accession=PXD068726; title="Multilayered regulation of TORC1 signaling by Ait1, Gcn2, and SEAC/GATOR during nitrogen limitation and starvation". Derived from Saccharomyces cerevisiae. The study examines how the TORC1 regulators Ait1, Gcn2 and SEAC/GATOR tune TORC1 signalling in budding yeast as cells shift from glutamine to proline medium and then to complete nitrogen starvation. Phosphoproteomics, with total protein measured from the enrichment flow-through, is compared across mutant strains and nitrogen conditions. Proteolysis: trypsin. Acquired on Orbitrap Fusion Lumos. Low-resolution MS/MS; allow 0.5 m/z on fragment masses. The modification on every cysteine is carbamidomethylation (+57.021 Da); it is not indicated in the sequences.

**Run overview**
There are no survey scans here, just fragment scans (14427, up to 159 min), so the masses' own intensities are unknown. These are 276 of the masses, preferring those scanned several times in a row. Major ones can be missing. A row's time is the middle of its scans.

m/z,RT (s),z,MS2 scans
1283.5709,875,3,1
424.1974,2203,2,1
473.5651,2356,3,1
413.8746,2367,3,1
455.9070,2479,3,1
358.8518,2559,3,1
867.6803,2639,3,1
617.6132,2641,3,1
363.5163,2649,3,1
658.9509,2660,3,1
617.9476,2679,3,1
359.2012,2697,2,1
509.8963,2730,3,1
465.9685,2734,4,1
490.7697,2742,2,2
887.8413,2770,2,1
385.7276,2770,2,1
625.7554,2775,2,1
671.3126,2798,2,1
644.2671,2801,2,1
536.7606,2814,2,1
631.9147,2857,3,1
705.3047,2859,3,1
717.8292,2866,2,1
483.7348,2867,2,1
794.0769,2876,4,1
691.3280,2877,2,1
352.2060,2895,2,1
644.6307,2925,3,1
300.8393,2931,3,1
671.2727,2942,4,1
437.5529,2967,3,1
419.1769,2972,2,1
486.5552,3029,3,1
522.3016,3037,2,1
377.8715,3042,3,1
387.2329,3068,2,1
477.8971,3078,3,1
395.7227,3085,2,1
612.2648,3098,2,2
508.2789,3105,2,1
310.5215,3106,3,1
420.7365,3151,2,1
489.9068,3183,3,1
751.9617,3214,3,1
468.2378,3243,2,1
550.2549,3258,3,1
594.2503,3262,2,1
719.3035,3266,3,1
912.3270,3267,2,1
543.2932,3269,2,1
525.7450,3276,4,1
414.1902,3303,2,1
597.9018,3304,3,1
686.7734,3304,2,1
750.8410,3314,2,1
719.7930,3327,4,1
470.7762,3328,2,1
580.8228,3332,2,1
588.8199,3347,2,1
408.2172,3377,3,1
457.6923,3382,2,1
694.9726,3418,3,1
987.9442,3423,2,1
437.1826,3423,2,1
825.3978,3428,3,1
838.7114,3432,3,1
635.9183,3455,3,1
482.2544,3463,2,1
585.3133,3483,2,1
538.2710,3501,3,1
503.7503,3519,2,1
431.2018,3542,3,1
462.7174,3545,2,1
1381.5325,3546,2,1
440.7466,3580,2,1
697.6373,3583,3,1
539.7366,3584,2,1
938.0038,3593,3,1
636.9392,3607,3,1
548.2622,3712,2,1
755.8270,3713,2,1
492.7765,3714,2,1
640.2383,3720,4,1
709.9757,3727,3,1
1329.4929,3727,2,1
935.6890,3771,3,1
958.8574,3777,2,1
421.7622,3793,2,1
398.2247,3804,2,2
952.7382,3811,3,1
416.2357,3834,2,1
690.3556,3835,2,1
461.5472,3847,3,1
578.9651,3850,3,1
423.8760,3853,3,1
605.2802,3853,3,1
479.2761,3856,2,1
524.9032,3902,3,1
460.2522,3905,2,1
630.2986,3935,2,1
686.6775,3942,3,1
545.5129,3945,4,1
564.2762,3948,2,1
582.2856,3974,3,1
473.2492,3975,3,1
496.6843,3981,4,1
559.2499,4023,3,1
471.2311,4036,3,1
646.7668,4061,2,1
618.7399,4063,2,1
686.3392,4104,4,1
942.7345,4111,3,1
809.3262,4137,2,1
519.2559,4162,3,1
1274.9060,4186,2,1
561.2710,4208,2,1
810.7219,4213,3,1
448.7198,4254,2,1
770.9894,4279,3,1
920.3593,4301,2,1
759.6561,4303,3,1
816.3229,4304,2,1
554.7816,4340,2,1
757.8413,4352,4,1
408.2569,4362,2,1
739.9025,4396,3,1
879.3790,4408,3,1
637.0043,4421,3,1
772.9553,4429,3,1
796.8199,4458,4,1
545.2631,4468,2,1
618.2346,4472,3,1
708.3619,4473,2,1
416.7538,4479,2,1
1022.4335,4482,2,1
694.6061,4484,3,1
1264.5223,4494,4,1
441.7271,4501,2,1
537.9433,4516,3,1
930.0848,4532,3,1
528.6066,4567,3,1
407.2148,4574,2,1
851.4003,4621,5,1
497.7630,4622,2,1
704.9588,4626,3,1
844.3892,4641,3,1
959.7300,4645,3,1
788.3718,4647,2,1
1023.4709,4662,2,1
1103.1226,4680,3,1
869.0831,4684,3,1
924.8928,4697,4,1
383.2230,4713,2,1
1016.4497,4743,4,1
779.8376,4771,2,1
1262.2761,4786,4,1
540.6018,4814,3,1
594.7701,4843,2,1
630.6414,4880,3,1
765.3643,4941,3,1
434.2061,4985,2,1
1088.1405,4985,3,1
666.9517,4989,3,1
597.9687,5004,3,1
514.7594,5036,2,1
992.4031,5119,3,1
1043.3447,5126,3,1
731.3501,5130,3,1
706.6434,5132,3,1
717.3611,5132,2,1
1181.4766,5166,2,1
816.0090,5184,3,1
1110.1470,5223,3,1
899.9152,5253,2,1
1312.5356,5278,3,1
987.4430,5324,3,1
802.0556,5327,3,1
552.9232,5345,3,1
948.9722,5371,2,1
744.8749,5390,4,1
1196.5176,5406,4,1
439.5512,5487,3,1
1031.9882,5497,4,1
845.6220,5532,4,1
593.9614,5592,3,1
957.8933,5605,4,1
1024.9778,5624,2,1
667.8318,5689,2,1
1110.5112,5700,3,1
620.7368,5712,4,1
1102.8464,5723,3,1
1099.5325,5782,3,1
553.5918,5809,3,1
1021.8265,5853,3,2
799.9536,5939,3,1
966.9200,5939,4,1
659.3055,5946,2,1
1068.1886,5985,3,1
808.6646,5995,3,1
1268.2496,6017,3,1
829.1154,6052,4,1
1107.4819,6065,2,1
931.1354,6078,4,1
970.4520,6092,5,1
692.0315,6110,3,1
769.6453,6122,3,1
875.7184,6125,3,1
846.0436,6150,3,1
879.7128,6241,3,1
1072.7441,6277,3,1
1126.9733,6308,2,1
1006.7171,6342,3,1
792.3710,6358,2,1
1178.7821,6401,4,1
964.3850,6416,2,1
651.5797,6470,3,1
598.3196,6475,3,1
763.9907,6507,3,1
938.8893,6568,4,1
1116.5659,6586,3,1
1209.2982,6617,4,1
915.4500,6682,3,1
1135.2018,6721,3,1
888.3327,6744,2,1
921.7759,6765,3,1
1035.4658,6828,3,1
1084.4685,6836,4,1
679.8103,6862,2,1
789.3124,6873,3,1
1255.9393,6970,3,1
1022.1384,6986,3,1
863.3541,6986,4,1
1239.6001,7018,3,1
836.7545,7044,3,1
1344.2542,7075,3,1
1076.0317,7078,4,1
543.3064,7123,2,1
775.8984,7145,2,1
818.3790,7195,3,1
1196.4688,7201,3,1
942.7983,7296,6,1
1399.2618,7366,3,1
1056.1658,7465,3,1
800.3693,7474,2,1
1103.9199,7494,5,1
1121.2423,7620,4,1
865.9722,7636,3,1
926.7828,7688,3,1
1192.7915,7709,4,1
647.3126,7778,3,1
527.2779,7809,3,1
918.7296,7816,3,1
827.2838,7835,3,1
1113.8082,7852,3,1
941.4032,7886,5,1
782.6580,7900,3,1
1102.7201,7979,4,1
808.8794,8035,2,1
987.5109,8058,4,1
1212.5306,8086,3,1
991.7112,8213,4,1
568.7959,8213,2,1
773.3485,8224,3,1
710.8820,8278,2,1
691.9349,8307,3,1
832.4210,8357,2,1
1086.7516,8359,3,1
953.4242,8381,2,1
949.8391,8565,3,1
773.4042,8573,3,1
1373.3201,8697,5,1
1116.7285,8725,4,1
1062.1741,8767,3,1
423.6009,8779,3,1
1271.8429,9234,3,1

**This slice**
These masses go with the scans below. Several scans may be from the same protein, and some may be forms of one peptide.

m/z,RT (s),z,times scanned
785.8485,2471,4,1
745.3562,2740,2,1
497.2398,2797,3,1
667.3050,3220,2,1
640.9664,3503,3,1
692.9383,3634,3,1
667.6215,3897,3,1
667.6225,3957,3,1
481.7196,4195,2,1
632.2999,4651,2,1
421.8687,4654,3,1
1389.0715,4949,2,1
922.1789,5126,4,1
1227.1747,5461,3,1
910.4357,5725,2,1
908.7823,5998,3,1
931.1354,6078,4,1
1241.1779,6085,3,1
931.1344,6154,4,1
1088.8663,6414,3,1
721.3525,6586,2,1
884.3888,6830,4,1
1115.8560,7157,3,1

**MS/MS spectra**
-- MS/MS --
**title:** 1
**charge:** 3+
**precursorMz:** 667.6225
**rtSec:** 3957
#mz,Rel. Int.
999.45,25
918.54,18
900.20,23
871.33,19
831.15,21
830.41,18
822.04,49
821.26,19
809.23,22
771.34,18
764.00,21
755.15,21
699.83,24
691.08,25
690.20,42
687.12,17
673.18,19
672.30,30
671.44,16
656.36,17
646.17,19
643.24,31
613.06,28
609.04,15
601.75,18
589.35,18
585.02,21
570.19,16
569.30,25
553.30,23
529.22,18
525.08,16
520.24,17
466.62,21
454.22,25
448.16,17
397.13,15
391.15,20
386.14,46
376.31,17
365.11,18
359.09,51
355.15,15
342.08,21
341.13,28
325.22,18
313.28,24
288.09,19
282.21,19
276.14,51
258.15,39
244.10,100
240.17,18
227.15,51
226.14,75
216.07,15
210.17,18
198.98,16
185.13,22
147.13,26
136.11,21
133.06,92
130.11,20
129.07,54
Potential peptides:
1) DQDQSSPKVEVTS[+79.9663]EDEK 0.90
2) DQDQSSPKVEVT[+79.9663]SEDEK 0.05
Localization is not certain.
Source protein: 3-isopropylmalate dehydratase (LEU1, P07264)
Peak identities under the best match: 129.07 = y1-H2O, 147.13 = y1, 216.07 = a2, 226.14 = b2-H2O, 244.10 = b2, 276.14 = y2, 341.13 = b3-H2O, 359.09 = b3, 391.15 = y3, 520.24 = y4, 589.35 = y5-H3PO4, 643.24 = b6-H2O, 687.12 = y5, 690.20 = y6-H3PO4, 822.04 = y14(2+), 830.41 = y15-H3PO4(2+)

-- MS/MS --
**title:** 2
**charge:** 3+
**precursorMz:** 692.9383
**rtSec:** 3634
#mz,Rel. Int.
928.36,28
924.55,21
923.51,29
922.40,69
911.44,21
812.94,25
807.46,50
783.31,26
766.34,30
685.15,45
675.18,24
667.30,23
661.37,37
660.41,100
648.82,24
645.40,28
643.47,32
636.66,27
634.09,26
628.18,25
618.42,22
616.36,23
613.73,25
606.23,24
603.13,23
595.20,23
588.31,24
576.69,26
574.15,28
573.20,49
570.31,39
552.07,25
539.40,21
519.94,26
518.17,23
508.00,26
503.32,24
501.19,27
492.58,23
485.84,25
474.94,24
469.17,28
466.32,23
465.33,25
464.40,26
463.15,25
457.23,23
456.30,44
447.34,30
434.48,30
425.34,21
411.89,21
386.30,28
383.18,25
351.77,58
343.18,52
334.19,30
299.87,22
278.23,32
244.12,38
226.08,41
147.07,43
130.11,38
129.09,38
Potential peptides:
1) DNRDS[+79.9663]DQDQDFSSAHMK as its M+1 isotope 0.99
Source protein: Putative transcription factor SEF1 (SEF1, P34228)
Peak identities: 129.09 = y1-H2O, 147.07 = y1, 278.23 = y2, 343.18 = b6-H3PO4(2+), 386.30 = b3, 456.30 = b7(2+), 501.19 = b4, 570.31 = b5-H3PO4, 573.20 = y5, 685.15 = b6-H3PO4, 783.31 = b6, 807.46 = y7, 911.44 = b7, 922.40 = y8, 923.51 = y8 isotope, 928.36 = b8-H3PO4

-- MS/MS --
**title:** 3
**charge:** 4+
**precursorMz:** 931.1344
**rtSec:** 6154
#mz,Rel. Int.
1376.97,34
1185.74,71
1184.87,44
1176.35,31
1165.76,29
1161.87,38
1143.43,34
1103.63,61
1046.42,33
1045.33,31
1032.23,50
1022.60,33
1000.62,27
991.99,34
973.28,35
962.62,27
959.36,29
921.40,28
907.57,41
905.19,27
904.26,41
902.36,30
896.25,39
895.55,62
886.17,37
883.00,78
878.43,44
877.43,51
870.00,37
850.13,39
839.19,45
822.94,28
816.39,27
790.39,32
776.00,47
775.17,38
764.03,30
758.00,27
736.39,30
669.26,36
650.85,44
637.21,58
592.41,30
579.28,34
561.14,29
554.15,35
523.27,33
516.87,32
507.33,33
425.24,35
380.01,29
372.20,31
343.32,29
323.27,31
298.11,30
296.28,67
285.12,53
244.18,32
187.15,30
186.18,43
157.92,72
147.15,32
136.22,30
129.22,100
Potential peptides:
1) [+42.0106]-S[+79.9663]S[+79.9663]DEEDFNDIYGDDKPTTTEEVKKEEEQNK 0.75
Source protein: Nuclear polyadenylated RNA-binding protein 4 (HRP1, Q99383), if the peptide is right
Peak identities: 758.00 = y6-H2O, 776.00 = y6, 895.55 = y15(2+), 904.26 = y7, 905.19 = y7 isotope, 959.36 = y16(2+), 1032.23 = y8, 1165.76 = y29-NH3(3+) or y29-H2O(3+), 1184.87 = y20(2+)

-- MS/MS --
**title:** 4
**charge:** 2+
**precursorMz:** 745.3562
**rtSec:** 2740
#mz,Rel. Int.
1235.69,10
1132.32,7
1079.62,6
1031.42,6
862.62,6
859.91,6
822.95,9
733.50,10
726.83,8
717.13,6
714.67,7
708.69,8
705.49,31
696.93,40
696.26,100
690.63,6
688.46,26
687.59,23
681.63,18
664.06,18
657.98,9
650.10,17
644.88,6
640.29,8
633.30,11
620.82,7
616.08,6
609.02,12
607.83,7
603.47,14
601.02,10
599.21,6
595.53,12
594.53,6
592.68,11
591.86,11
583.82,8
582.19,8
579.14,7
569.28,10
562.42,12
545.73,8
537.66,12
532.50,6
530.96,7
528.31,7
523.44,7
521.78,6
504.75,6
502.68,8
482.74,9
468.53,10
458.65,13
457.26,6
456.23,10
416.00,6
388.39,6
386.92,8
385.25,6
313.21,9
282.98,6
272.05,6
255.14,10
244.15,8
Potential peptides:
1) RSSVS[+79.9663]HGNEAIPR 0.45
2) RSS[+79.9663]VSHGNEAIPR 0.40
3) RS[+79.9663]SVSHGNEAIPR 0.15
Localization is not certain.
Source protein: Vacuolar amino acid transporter 4 (AVT4, P50944)
Peak identities under the best match: 244.15 = b2, 255.14 = y2-NH3, 272.05 = y2, 313.21 = b3-H2O, 385.25 = y3, 456.23 = y4, 530.96 = y9(2+), 569.28 = a5, 579.14 = b5-H2O, 696.26 = precursor-H3PO4(2+), 717.13 = b6-NH3, 1235.69 = y12-H3PO4

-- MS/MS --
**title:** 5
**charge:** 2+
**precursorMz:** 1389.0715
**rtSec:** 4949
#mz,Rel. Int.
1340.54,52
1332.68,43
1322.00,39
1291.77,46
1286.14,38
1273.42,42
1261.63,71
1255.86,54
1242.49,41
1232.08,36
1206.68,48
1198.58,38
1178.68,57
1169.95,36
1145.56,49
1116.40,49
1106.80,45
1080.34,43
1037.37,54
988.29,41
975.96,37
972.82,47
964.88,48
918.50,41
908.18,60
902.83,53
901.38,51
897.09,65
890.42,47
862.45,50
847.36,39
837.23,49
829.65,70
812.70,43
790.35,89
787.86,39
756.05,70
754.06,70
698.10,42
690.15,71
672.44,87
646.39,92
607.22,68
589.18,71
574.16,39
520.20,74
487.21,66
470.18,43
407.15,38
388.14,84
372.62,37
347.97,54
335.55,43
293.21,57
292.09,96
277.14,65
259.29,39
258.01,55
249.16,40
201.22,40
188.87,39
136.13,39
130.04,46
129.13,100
Potential peptides:
1) EFEYKDQDQSS[+79.9663]PKVEVTS[+79.9663]EDEK 0.65
2) EFEYKDQDQSS[+79.9663]PKVEVT[+79.9663]SEDEK 0.15
Localization is not certain.
Source protein: 3-isopropylmalate dehydratase (LEU1, P07264), if the peptide is right
Peak identities under the best match: 129.13 = y1-H2O, 136.13 = immonium Y, 249.16 = a2, 277.14 = b2, 388.14 = b3-H2O, 520.20 = y4, 589.18 = y5-H3PO4, 897.09 = b15-H3PO4(2+), 918.50 = y8-H3PO4, 1037.37 = b8-H2O

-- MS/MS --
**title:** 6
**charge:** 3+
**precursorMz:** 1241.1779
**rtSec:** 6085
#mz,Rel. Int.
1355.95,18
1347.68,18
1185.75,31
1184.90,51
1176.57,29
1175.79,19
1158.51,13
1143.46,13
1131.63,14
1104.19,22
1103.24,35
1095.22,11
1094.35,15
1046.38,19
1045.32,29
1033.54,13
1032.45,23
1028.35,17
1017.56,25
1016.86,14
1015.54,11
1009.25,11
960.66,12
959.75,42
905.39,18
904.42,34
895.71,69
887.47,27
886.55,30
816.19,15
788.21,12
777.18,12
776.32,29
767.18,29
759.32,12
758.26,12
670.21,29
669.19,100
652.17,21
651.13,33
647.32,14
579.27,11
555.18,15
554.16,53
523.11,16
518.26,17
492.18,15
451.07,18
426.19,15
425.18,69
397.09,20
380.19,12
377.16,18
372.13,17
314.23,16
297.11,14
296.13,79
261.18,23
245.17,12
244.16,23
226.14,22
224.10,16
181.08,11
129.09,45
Potential peptides:
1) [+42.0106]-S[+79.9663]S[+79.9663]DEEDFNDIYGDDKPTTTEEVKKEEEQNK 0.95
Source protein: Nuclear polyadenylated RNA-binding protein 4 (HRP1, Q99383)
Peak identities: 129.09 = y1-H2O, 244.16 = y2-NH3, 261.18 = y2, 372.13 = y3-NH3, 377.16 = b2, 492.18 = b3, 518.26 = y4, 523.11 = b4-H3PO4, 647.32 = y5, 758.26 = y6-H2O, 759.32 = y6-NH3 or b11(2+), 767.18 = b6-H3PO4, 776.32 = y6, 777.18 = y6 isotope, 886.55 = y15-H2O(2+) or y7-H2O, 895.71 = y15(2+), 904.42 = y7, 905.39 = y7 isotope, 959.75 = y16(2+), 1015.54 = b16(2+) or y8-NH3, 1016.86 = b17-H3PO4(2+) or y17(2+), 1028.35 = b8-H3PO4, 1032.45 = y8, 1033.54 = y8 isotope, 1103.24 = y19(2+), 1131.63 = y9, 1184.90 = y20(2+), 1355.95 = y23(2+)

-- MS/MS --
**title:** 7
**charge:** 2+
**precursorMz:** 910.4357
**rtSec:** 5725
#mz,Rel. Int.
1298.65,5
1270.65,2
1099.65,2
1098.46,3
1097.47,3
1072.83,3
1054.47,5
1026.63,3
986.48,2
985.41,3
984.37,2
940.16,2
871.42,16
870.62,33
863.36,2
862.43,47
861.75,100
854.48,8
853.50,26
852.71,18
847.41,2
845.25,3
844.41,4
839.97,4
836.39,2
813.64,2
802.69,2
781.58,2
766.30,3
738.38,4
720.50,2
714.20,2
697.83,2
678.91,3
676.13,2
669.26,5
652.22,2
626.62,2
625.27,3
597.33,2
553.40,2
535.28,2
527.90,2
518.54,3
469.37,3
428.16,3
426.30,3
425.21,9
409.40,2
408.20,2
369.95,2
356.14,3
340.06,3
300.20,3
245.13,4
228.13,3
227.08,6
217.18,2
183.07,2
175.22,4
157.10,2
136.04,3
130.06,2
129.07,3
Potential peptides:
1) RAQS[+79.9663]TVLNSNPFYSR 0.60
2) RAQST[+79.9663]VLNSNPFYSR 0.35
Localization is not certain.
Source protein: Vacuolar amino acid transporter 4 (AVT4, P50944)
Peak identities under the best match: 129.07 = a1, 136.04 = immonium Y, 157.10 = y1-H2O, 175.22 = y1, 245.13 = y2-NH3, 356.14 = b3, 408.20 = y3-NH3, 425.21 = y3 or b4-H3PO4, 625.27 = b6-H3PO4, 652.22 = y5-NH3, 669.26 = y5, 738.38 = b7-H3PO4, 766.30 = y6-NH3, 836.39 = b7, 852.71 = b8-H3PO4, 853.50 = y7-NH3, 854.48 = y7-NH3 isotope, 861.75 = precursor-H3PO4(2+), 870.62 = y7, 984.37 = y8, 1097.47 = y9

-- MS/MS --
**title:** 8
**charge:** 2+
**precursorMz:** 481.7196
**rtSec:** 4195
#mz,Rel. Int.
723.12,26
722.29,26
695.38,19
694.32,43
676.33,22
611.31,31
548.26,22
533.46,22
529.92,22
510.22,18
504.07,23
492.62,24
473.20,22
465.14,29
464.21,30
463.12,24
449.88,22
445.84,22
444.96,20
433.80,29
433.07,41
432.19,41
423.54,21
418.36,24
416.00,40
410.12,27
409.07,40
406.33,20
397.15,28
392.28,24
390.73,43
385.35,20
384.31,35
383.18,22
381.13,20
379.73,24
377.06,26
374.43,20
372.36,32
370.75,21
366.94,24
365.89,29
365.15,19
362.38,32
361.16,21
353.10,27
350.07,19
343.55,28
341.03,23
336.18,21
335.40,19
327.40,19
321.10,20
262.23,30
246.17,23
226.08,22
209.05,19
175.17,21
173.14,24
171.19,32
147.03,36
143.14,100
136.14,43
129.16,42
Potential peptides:
1) AVT[+79.9663]TTFDK 0.95
Source protein: 3-isopropylmalate dehydratase (LEU1, P07264)
Peak identities: 129.16 = y1-H2O, 143.14 = a2, 147.03 = y1, 171.19 = b2, 262.23 = y2, 409.07 = y3, 510.22 = y4, 611.31 = y5, 694.32 = y6-H3PO4, 695.38 = y6-H3PO4 isotope

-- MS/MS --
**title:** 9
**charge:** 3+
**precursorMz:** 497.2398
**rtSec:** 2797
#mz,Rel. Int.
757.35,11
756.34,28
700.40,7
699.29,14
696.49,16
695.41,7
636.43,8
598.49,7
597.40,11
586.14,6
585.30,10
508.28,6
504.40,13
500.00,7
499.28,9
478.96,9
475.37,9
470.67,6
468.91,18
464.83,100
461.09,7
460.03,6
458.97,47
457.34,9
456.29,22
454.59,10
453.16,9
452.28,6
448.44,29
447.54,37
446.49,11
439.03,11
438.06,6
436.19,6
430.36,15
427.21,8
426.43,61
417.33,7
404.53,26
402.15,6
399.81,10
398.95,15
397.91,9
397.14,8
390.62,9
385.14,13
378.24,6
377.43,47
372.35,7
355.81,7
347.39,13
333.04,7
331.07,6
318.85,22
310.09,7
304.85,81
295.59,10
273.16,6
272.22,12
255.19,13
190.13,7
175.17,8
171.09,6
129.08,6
Potential peptides:
1) RSSVS[+79.9663]HGNEAIPR 0.98
Source protein: Vacuolar amino acid transporter 4 (AVT4, P50944)
Peak identities: 129.08 = a1, 175.17 = y1, 255.19 = y2-NH3, 272.22 = y2, 318.85 = b6-H3PO4(2+), 331.07 = b3, 347.39 = b7-H3PO4(2+), 385.14 = y3, 404.53 = b8-H3PO4(2+), 430.36 = b4, 447.54 = y8(2+), 453.16 = b8(2+), 456.29 = y4, 457.34 = y4 isotope, 464.83 = precursor-H3PO4(3+), 468.91 = b9-H3PO4(2+), 499.28 = b5-H3PO4, 504.40 = b10-H3PO4(2+), 585.30 = y5, 597.40 = b5, 636.43 = b6-H3PO4, 699.29 = y6, 700.40 = y6 isotope, 756.34 = y7, 757.35 = y7 isotope

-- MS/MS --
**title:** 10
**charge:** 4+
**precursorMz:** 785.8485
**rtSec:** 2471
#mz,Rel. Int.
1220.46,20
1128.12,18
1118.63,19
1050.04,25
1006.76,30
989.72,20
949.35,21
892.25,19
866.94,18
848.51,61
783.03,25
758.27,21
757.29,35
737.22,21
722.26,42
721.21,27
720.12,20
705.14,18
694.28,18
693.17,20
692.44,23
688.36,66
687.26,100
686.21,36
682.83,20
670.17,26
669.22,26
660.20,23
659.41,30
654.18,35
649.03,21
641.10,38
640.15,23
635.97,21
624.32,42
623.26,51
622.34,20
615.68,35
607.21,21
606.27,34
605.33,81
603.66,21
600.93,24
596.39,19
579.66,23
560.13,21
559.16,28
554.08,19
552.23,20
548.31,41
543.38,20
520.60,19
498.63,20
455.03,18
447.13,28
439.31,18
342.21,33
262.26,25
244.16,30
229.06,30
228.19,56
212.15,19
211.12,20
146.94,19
Potential peptides:
1) LNNPNSNNSSSNNSNQDTSSSKQDGTANDK as its M+1 isotope 0.90
Source protein: Nuclear polyadenylated RNA-binding protein 4 (HRP1, Q99383)
Peak identities: 211.12 = b2-NH3, 228.19 = b2, 244.16 = y2-H2O, 262.26 = y2, 342.21 = b3, 439.31 = b4, 447.13 = y4, 548.31 = y5, 605.33 = y6, 606.27 = y6 isotope, 622.34 = b6-H2O or b12(2+), 848.51 = y8 or y16(2+), 949.35 = y18(2+)

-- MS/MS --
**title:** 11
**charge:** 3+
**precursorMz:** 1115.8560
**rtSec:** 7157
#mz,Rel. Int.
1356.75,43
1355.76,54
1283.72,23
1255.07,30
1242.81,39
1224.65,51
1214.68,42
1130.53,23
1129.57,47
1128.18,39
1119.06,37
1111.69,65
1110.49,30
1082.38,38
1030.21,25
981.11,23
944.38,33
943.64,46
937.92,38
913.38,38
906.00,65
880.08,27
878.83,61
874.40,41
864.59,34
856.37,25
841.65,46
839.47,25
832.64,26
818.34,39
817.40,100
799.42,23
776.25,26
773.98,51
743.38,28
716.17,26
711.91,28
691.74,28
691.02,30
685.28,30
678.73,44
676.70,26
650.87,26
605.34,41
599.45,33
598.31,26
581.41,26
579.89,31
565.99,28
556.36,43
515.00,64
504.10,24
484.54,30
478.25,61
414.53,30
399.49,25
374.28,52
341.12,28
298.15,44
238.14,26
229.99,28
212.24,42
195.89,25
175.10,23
Potential peptides:
1) LNLHPTPTPGTIIPNPDSS[+79.9663]PSSGS[+79.9663]PTSSAAQR as its M+1 isotope 0.70
2) LNLHPTPTPGTIIPNPDS[+79.9663]SPSSGS[+79.9663]PTSSAAQR as its M+1 isotope 0.10
3) LNLHPTPTPGTIIPNPDSSPSS[+79.9663]GS[+79.9663]PTSSAAQR as its M+1 isotope 0.05
Localization is not certain.
Source protein: Putative transcription factor SEF1 (SEF1, P34228)
Peak identities under the best match: 175.10 = y1, 341.12 = b3, 374.28 = y3, 478.25 = b4, 515.00 = b10(2+), 799.42 = y8-H2O, 817.40 = y8, 818.34 = y8 isotope, 832.64 = b16(2+), 841.65 = y16(2+), 856.37 = b8-H2O, 874.40 = b8, 1129.57 = b11, 1130.53 = b11 isotope, 1224.65 = b12-H2O, 1242.81 = b12, 1355.76 = b13, 1356.75 = b13 isotope

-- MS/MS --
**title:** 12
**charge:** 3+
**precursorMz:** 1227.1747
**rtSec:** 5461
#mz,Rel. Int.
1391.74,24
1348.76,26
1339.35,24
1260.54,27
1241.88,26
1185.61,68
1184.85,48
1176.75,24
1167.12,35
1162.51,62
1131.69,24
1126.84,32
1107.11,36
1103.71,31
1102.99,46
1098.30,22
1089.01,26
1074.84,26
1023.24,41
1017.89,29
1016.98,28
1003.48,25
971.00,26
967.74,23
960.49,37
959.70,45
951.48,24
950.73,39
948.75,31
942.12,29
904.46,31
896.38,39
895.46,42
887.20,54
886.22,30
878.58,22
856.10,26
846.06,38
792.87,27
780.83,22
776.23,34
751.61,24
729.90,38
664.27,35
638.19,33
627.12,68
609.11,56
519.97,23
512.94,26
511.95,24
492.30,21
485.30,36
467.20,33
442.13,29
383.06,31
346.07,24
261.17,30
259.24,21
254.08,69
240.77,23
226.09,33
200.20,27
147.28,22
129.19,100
Compared with scan 6, this peptide measures about 42.01 Da lighter. The peaks in common include scan 6's y2, y6, y7, y9, y15(2+), y16(2+), y19(2+) and y20(2+).
Potential peptides:
1) S[+79.9663]S[+79.9663]DEEDFNDIYGDDKPTTTEEVKKEEEQNK 0.80
2) S[+79.9663]SDEEDFNDIY[+79.9663]GDDKPTTTEEVKKEEEQNK 0.05
Localization is not certain.
Source protein: Nuclear polyadenylated RNA-binding protein 4 (HRP1, Q99383)
Peak identities under the best match: 129.19 = y1-H2O, 147.28 = y1, 261.17 = y2, 776.23 = y6, 895.46 = y15(2+), 904.46 = y7, 942.12 = a7, 959.70 = y16(2+), 1016.98 = y17(2+), 1074.84 = y18(2+), 1102.99 = y19(2+), 1131.69 = y9, 1184.85 = y20(2+), 1260.54 = y10

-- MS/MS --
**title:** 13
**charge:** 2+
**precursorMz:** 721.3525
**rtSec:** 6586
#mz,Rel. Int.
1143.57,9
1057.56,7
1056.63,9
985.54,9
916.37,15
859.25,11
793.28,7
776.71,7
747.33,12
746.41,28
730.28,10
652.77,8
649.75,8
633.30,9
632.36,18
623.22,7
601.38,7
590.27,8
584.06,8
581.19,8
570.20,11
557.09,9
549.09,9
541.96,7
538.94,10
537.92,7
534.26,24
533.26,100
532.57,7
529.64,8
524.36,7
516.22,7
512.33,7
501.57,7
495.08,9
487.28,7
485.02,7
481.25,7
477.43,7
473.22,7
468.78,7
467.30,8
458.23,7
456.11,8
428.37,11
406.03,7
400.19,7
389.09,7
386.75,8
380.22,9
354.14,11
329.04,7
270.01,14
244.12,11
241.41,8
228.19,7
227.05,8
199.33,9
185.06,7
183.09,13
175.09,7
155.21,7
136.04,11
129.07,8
Potential peptides:
1) LSSAS[+79.9663]GLNVPGGFR 0.65
2) LS[+79.9663]SASGLNVPGGFR 0.20
3) LSS[+79.9663]ASGLNVPGGFR 0.10
Localization is not certain.
Source protein: Vacuolar amino acid transporter 4 (AVT4, P50944)
Peak identities under the best match: 175.09 = y1, 183.09 = b2-H2O, 270.01 = b3-H2O, 516.22 = y5-NH3, 533.26 = y5, 534.26 = y5 isotope, 632.36 = y6, 633.30 = y6 isotope, 746.41 = y7, 747.33 = y7 isotope, 793.28 = b8-NH3, 916.37 = y9, 985.54 = y10-H3PO4, 1056.63 = y11-H3PO4, 1057.56 = y11-H3PO4 isotope, 1143.57 = y12-H3PO4

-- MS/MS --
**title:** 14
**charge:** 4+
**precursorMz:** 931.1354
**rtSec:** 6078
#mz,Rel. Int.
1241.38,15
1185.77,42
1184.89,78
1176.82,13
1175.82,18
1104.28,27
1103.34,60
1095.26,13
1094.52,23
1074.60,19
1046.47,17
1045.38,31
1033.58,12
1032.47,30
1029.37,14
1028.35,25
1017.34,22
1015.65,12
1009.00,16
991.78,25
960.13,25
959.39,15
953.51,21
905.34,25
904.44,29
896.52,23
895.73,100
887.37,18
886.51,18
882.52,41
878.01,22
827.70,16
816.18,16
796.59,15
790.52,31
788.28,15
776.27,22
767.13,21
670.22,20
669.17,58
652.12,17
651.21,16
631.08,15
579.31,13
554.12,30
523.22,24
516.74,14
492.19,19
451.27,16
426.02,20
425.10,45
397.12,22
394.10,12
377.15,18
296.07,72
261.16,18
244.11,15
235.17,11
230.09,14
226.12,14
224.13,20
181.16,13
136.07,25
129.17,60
Same neutral mass as scan 6, in a different charge state and at about the same time. Recurring here: that scan's y2, y6, y7, y8, y15(2+), y16(2+), y19(2+) and y20(2+).
Potential peptides:
1) [+42.0106]-S[+79.9663]S[+79.9663]DEEDFNDIYGDDKPTTTEEVKKEEEQNK 0.99
Source protein: Nuclear polyadenylated RNA-binding protein 4 (HRP1, Q99383)
Peak identities: 129.17 = y1-H2O, 136.07 = immonium Y, 244.11 = y2-NH3, 261.16 = y2, 377.15 = b2, 394.10 = b3-H3PO4, 516.74 = y8(2+), 652.12 = b5-H3PO4, 767.13 = b6-H3PO4, 776.27 = y6, 886.51 = y15-H2O(2+) or y7-H2O, 895.73 = y15(2+), 904.44 = y7, 959.39 = y16(2+), 1017.34 = y17(2+) or b17-H3PO4(2+), 1032.47 = y8, 1033.58 = y8 isotope, 1074.60 = y18(2+), 1103.34 = y19(2+), 1184.89 = y20(2+), 1241.38 = b9 or y21(2+)

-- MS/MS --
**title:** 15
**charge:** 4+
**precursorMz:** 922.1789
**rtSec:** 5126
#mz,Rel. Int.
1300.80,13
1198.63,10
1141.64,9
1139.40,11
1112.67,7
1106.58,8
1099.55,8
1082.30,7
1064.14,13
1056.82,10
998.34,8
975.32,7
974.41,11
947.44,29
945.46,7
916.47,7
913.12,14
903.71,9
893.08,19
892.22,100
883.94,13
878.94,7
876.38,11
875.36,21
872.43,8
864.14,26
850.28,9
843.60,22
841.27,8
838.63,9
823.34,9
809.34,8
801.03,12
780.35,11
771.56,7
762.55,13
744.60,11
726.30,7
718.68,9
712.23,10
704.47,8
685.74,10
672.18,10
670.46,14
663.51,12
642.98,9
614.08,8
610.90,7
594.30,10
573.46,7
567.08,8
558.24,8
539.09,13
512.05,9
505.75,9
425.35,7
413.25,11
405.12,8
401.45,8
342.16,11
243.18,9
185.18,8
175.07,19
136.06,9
Potential peptides:
1) TY[+79.9663]SPHTTSTTVTTTTNQPPFAATSHVATNNNADR as its M+1 isotope 0.40
2) TYS[+79.9663]PHTTSTTVTTTTNQPPFAATSHVATNNNADR as its M+1 isotope 0.30
Localization is not certain.
Source protein: Putative transcription factor SEF1 (SEF1, P34228), if the peptide is right
Peak identities under the best match: 175.07 = y1, 685.74 = y13(2+), 780.35 = b14(2+), 843.60 = y16(2+) or y24(3+), 850.28 = b7-H2O, 875.36 = y8, 876.38 = y8 isotope, 892.22 = y17(2+), 974.41 = y9, 975.32 = y9 isotope, 1139.40 = b10-H2O, 1198.63 = y11

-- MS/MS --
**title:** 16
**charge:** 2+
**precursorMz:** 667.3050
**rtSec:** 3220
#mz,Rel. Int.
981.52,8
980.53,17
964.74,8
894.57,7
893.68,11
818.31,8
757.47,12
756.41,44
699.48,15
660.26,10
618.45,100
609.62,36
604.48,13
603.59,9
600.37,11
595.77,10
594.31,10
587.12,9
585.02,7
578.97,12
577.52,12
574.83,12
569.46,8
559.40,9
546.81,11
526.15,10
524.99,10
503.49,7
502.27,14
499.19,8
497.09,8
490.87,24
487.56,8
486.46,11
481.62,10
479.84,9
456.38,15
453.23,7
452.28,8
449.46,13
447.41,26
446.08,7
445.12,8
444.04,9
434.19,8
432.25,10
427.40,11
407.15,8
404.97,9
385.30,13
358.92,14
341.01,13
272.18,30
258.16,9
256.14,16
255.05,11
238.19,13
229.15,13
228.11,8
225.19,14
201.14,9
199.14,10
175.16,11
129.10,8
Compared with scan 9, the neutral mass is about 156.10 Da lighter. Shared peaks include scan 9's y1, y2, y3, y4, y6, y7 and y8(2+).
Potential peptides:
1) SS[+79.9663]VSHGNEAIPR 0.60
2) S[+79.9663]SVSHGNEAIPR 0.35
Localization is not certain.
Source protein: Vacuolar amino acid transporter 4 (AVT4, P50944)
Peak identities under the best match: 175.16 = y1, 255.05 = b2, 256.14 = b3-H3PO4, 272.18 = y2, 385.30 = y3, 447.41 = y8(2+), 456.38 = y4, 490.87 = y9(2+), 618.45 = precursor-H3PO4(2+), 699.48 = y6, 756.41 = y7, 757.47 = y7 isotope, 980.53 = y9, 981.52 = y9 isotope

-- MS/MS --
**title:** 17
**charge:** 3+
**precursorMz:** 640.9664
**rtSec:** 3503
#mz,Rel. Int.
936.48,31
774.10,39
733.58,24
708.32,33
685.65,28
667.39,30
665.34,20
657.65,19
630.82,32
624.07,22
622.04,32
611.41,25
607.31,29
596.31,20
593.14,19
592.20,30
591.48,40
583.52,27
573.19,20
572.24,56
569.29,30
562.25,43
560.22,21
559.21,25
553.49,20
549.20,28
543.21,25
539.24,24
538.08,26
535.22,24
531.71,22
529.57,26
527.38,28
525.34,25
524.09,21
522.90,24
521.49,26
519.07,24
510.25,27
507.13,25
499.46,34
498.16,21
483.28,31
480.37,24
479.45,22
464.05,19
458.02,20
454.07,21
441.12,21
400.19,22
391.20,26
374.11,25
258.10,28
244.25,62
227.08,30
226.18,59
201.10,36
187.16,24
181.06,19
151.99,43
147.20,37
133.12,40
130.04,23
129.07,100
Compared with scan 1, this peptide measures about 79.97 Da lighter. Recurring here: scan 1's y1 and y3. Moved by the same mass: that scan's y5 to 607.31.
Potential peptides:
1) DQDQSSPKVEVTSEDEK 0.90
Source protein: 3-isopropylmalate dehydratase (LEU1, P07264)
Peak identities: 129.07 = y1-H2O, 147.20 = y1, 226.18 = b2-H2O, 244.25 = b2 or b4(2+), 391.20 = y3, 607.31 = y5, 630.82 = y11(2+), 708.32 = y6, 936.48 = y8

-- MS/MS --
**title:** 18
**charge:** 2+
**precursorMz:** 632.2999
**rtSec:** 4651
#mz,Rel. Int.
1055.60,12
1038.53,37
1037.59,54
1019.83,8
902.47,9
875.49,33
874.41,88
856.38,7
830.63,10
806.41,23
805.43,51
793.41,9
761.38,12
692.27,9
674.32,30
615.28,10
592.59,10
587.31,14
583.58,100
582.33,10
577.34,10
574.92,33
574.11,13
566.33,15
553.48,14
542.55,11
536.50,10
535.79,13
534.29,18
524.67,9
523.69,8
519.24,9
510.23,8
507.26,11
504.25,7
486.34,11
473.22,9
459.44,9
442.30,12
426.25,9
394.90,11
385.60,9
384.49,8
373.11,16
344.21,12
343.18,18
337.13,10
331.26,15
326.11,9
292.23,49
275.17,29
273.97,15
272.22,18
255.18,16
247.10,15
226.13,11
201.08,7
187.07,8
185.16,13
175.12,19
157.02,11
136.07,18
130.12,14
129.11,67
Potential peptides:
1) KYS[+79.9663]MSTLTPR 0.99
Source protein: Vacuolar amino acid transporter 4 (AVT4, P50944)
Peak identities: 136.07 = immonium Y, 157.02 = y1-H2O, 175.12 = y1, 255.18 = y2-NH3, 272.22 = y2, 275.17 = b2-NH3, 292.23 = b2, 373.11 = y3, 486.34 = y4, 583.58 = precursor-H3PO4(2+), 587.31 = y5, 674.32 = y6, 793.41 = b7-H3PO4, 805.43 = y7, 806.41 = y7 isotope, 874.41 = y8-H3PO4, 875.49 = y8-H3PO4 isotope, 1037.59 = y9-H3PO4, 1038.53 = y9-H3PO4 isotope

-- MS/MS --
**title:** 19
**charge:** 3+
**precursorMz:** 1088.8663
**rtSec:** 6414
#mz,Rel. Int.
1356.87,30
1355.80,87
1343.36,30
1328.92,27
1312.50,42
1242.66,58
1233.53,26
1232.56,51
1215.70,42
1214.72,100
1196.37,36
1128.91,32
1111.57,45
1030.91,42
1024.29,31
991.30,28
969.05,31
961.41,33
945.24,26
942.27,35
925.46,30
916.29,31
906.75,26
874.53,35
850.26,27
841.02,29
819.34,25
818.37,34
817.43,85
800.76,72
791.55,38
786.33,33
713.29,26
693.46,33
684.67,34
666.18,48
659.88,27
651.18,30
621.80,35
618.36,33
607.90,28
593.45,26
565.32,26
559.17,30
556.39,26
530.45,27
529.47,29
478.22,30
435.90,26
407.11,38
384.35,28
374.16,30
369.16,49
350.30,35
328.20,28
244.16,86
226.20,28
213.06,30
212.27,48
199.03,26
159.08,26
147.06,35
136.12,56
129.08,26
Potential peptides:
1) LNLHPTPTPGTIIPNPDSS[+79.9663]PSSGSPTSSAAQR 0.25
2) LNLHPTPTPGTIIPNPDSSPSSGS[+79.9663]PTSSAAQR 0.25
3) LNLHPTPTPGTIIPNPDSSPSS[+79.9663]GSPTSSAAQR 0.25
4) LNLHPTPTPGTIIPNPDSSPS[+79.9663]SGSPTSSAAQR 0.10
Localization is not certain.
Source protein: Putative transcription factor SEF1 (SEF1, P34228)
Peak identities under the best match: 374.16 = y3, 478.22 = b4, 565.32 = b11(2+), 621.80 = b12(2+), 817.43 = y8, 818.37 = y8 isotope, 841.02 = y17-H2O(2+), 850.26 = y17(2+), 874.53 = b8, 906.75 = y18(2+) or y19-H3PO4(2+), 961.41 = y10, 1111.57 = b11-H2O, 1196.37 = y24(2+), 1232.56 = y13, 1233.53 = y13 isotope, 1242.66 = b12, 1355.80 = b13, 1356.87 = b13 isotope

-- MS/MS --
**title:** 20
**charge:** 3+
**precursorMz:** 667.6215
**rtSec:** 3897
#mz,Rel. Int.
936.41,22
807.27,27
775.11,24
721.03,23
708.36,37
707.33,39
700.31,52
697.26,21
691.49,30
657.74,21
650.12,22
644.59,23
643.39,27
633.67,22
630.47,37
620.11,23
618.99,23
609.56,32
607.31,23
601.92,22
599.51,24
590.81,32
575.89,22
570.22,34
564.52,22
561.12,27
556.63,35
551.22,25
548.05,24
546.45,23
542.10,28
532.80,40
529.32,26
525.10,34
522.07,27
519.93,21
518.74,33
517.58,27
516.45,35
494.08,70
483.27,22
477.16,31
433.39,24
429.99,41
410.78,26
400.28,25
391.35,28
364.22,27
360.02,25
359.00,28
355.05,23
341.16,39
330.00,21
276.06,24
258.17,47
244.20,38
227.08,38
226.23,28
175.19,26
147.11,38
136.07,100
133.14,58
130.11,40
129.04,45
The same precursor as scan 1. A modification may sit on another residue here, which would move the fragments between the two sites. Recurring here: scan 1's b2, b3, y1, y2 and y3.
Potential peptides:
1) DQDQSS[+79.9663]PKVEVTSEDEK 0.80
2) DQDQS[+79.9663]SPKVEVTSEDEK 0.20
Localization is not certain.
Source protein: 3-isopropylmalate dehydratase (LEU1, P07264)
Peak identities under the best match: 147.11 = y1, 244.20 = b2, 276.06 = y2, 341.16 = b3-H2O, 359.00 = b3, 391.35 = y3, 518.74 = y9(2+), 607.31 = y5, 643.39 = b6-H3PO4, 807.27 = y7, 936.41 = y8

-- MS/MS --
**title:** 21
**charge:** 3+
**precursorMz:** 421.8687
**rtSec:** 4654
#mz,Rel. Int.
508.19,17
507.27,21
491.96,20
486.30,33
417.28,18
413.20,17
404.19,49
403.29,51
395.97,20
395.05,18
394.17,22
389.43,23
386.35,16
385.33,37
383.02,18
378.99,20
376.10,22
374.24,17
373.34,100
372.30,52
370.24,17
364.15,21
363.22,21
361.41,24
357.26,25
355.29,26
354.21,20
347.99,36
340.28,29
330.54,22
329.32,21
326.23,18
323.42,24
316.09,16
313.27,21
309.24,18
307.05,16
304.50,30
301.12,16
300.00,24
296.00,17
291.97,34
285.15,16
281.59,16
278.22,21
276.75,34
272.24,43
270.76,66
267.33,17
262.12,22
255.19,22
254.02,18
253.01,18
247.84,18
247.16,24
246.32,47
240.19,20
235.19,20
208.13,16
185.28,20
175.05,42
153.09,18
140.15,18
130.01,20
Potential peptides:
1) KYSMST[+79.9663]LTPR 0.30
2) KYSMS[+79.9663]TLTPR 0.30
3) KYS[+79.9663]MSTLTPR 0.30
Localization is not certain.
Source protein: Vacuolar amino acid transporter 4 (AVT4, P50944)
Peak identities under the best match: 175.05 = y1, 272.24 = y2, 291.97 = b2, 373.34 = y3, 374.24 = y3 isotope, 486.30 = y4

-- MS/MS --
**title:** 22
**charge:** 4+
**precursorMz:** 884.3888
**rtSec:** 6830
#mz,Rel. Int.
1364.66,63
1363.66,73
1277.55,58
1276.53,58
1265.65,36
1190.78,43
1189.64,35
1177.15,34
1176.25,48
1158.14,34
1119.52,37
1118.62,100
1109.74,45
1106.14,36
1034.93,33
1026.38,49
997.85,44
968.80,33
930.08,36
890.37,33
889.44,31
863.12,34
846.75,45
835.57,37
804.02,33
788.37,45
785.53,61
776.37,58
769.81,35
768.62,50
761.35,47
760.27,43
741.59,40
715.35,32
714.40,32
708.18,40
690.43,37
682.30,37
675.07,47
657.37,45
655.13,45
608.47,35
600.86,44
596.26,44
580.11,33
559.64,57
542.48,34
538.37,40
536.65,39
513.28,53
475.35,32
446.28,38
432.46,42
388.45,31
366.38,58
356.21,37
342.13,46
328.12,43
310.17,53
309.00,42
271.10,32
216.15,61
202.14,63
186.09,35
Potential peptides:
1) NSS[+79.9663]ASTIAAANVDSDDDETNLSSAGGDITHDIYK 0.45
2) NSSASTIAAANVDS[+79.9663]DDDETNLSSAGGDITHDIYK 0.20
3) NSSAST[+79.9663]IAAANVDSDDDETNLSSAGGDITHDIYK 0.10
4) NSSAS[+79.9663]TIAAANVDSDDDETNLSSAGGDITHDIYK 0.10
Localization is not certain.
Source protein: Vacuolar amino acid transporter 4 (AVT4, P50944)
Peak identities under the best match: 202.14 = b2, 271.10 = b3-H3PO4, 310.17 = y2, 342.13 = b4-H3PO4, 538.37 = y4, 776.37 = y6, 889.44 = y7, 968.80 = y18(2+), 1026.38 = y19(2+), 1118.62 = y10, 1119.52 = y10 isotope, 1189.64 = y11, 1276.53 = y12, 1277.55 = y12 isotope, 1363.66 = y13, 1364.66 = y13 isotope

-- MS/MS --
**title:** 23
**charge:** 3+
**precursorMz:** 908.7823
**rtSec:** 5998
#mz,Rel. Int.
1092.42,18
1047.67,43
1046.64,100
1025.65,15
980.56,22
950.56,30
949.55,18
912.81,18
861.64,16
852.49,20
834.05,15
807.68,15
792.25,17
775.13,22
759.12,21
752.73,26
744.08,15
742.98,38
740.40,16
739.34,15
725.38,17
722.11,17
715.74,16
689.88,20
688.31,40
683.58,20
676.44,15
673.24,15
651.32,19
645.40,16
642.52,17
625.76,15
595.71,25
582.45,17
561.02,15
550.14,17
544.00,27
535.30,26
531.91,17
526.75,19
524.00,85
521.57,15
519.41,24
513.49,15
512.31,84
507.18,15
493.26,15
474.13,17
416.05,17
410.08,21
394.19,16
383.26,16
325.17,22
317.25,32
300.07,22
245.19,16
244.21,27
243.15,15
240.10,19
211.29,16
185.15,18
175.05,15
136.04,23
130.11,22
Potential peptides:
1) SNDVQTIGNTSNTDSGSPPLNLPNGPK 0.90
Source protein: Nuclear polyadenylated RNA-binding protein 4 (HRP1, Q99383)
Peak identities: 130.11 = y1-NH3, 244.21 = y2, 300.07 = b3-NH3, 317.25 = b3, 512.31 = y5, 513.49 = y5 isotope, 524.00 = y10(2+), 645.40 = b6, 739.34 = y7, 740.40 = b7-H2O, 852.49 = y8, 949.55 = y9, 1046.64 = y10, 1047.67 = y10 isotope

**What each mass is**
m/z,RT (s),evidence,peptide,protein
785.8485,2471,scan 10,LNNPNSNNSSSNNSNQDTSSSKQDGTANDK as its M+1 isotope,HRP1
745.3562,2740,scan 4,RSSVS[+79.9663]HGNEAIPR (site uncertain),AVT4
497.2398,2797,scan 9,RSSVS[+79.9663]HGNEAIPR,AVT4
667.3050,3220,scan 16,SS[+79.9663]VSHGNEAIPR (site uncertain),AVT4
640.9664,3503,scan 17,DQDQSSPKVEVTSEDEK,LEU1
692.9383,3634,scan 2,DNRDS[+79.9663]DQDQDFSSAHMK as its M+1 isotope,SEF1
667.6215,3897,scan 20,DQDQSS[+79.9663]PKVEVTSEDEK (site uncertain),LEU1
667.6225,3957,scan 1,DQDQSSPKVEVTS[+79.9663]EDEK (site uncertain),LEU1
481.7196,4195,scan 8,AVT[+79.9663]TTFDK,LEU1
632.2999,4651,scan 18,KYS[+79.9663]MSTLTPR,AVT4
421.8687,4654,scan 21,KYSMST[+79.9663]LTPR (site uncertain),AVT4
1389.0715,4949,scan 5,EFEYKDQDQSS[+79.9663]PKVEVTS[+79.9663]EDEK (uncertain),"LEU1, if the peptide is right"
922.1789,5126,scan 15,TY[+79.9663]SPHTTSTTVTTTTNQPPFAATSHVATNNNADR as its M+1 isotope (only a guess),"SEF1, if the peptide is right"
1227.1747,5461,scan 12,S[+79.9663]S[+79.9663]DEEDFNDIYGDDKPTTTEEVKKEEEQNK (site uncertain),HRP1
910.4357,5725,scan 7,RAQS[+79.9663]TVLNSNPFYSR (site uncertain),AVT4
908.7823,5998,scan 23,SNDVQTIGNTSNTDSGSPPLNLPNGPK,HRP1
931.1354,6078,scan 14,[+42.0106]-S[+79.9663]S[+79.9663]DEEDFNDIYGDDKPTTTEEVKKEEEQNK,HRP1
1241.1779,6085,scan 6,[+42.0106]-S[+79.9663]S[+79.9663]DEEDFNDIYGDDKPTTTEEVKKEEEQNK,HRP1
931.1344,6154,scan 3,[+42.0106]-S[+79.9663]S[+79.9663]DEEDFNDIYGDDKPTTTEEVKKEEEQNK (uncertain),"HRP1, if the peptide is right"
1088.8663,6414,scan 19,LNLHPTPTPGTIIPNPDSS[+79.9663]PSSGSPTSSAAQR (site uncertain),SEF1
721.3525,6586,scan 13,LSSAS[+79.9663]GLNVPGGFR (site uncertain),AVT4
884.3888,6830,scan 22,NSS[+79.9663]ASTIAAANVDSDDDETNLSSAGGDITHDIYK (site uncertain),AVT4
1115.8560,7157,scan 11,LNLHPTPTPGTIIPNPDSS[+79.9663]PSSGS[+79.9663]PTSSAAQR as its M+1 isotope (site uncertain),SEF1

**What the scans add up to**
- Scans 1, 8, 17 and 20: 2 peptides of 3-isopropylmalate dehydratase (LEU1, P07264). These scans cover residues 483-499 and 767-774 of its 779 residues. Scan 5 may belong here too.
- Scans 2, 11 and 19: 2 peptides of Putative transcription factor SEF1 (SEF1, P34228). These scans cover residues 4-20 and 142-173 of its 1148 residues. Scan 15 may belong here too.
- Scans 4, 7, 9, 13, 16, 18, 21 and 22: 6 peptides of Vacuolar amino acid transporter 4 (AVT4, P50944). These scans cover residues 31-55, 99-111, 117-150 and 179-192 of its 713 residues.
- Scans 6, 10, 12, 14 and 23: 3 peptides of Nuclear polyadenylated RNA-binding protein 4 (HRP1, Q99383). These scans cover residues 2-31, 55-84 and 446-472 of its 534 residues. Scan 3 may belong here too.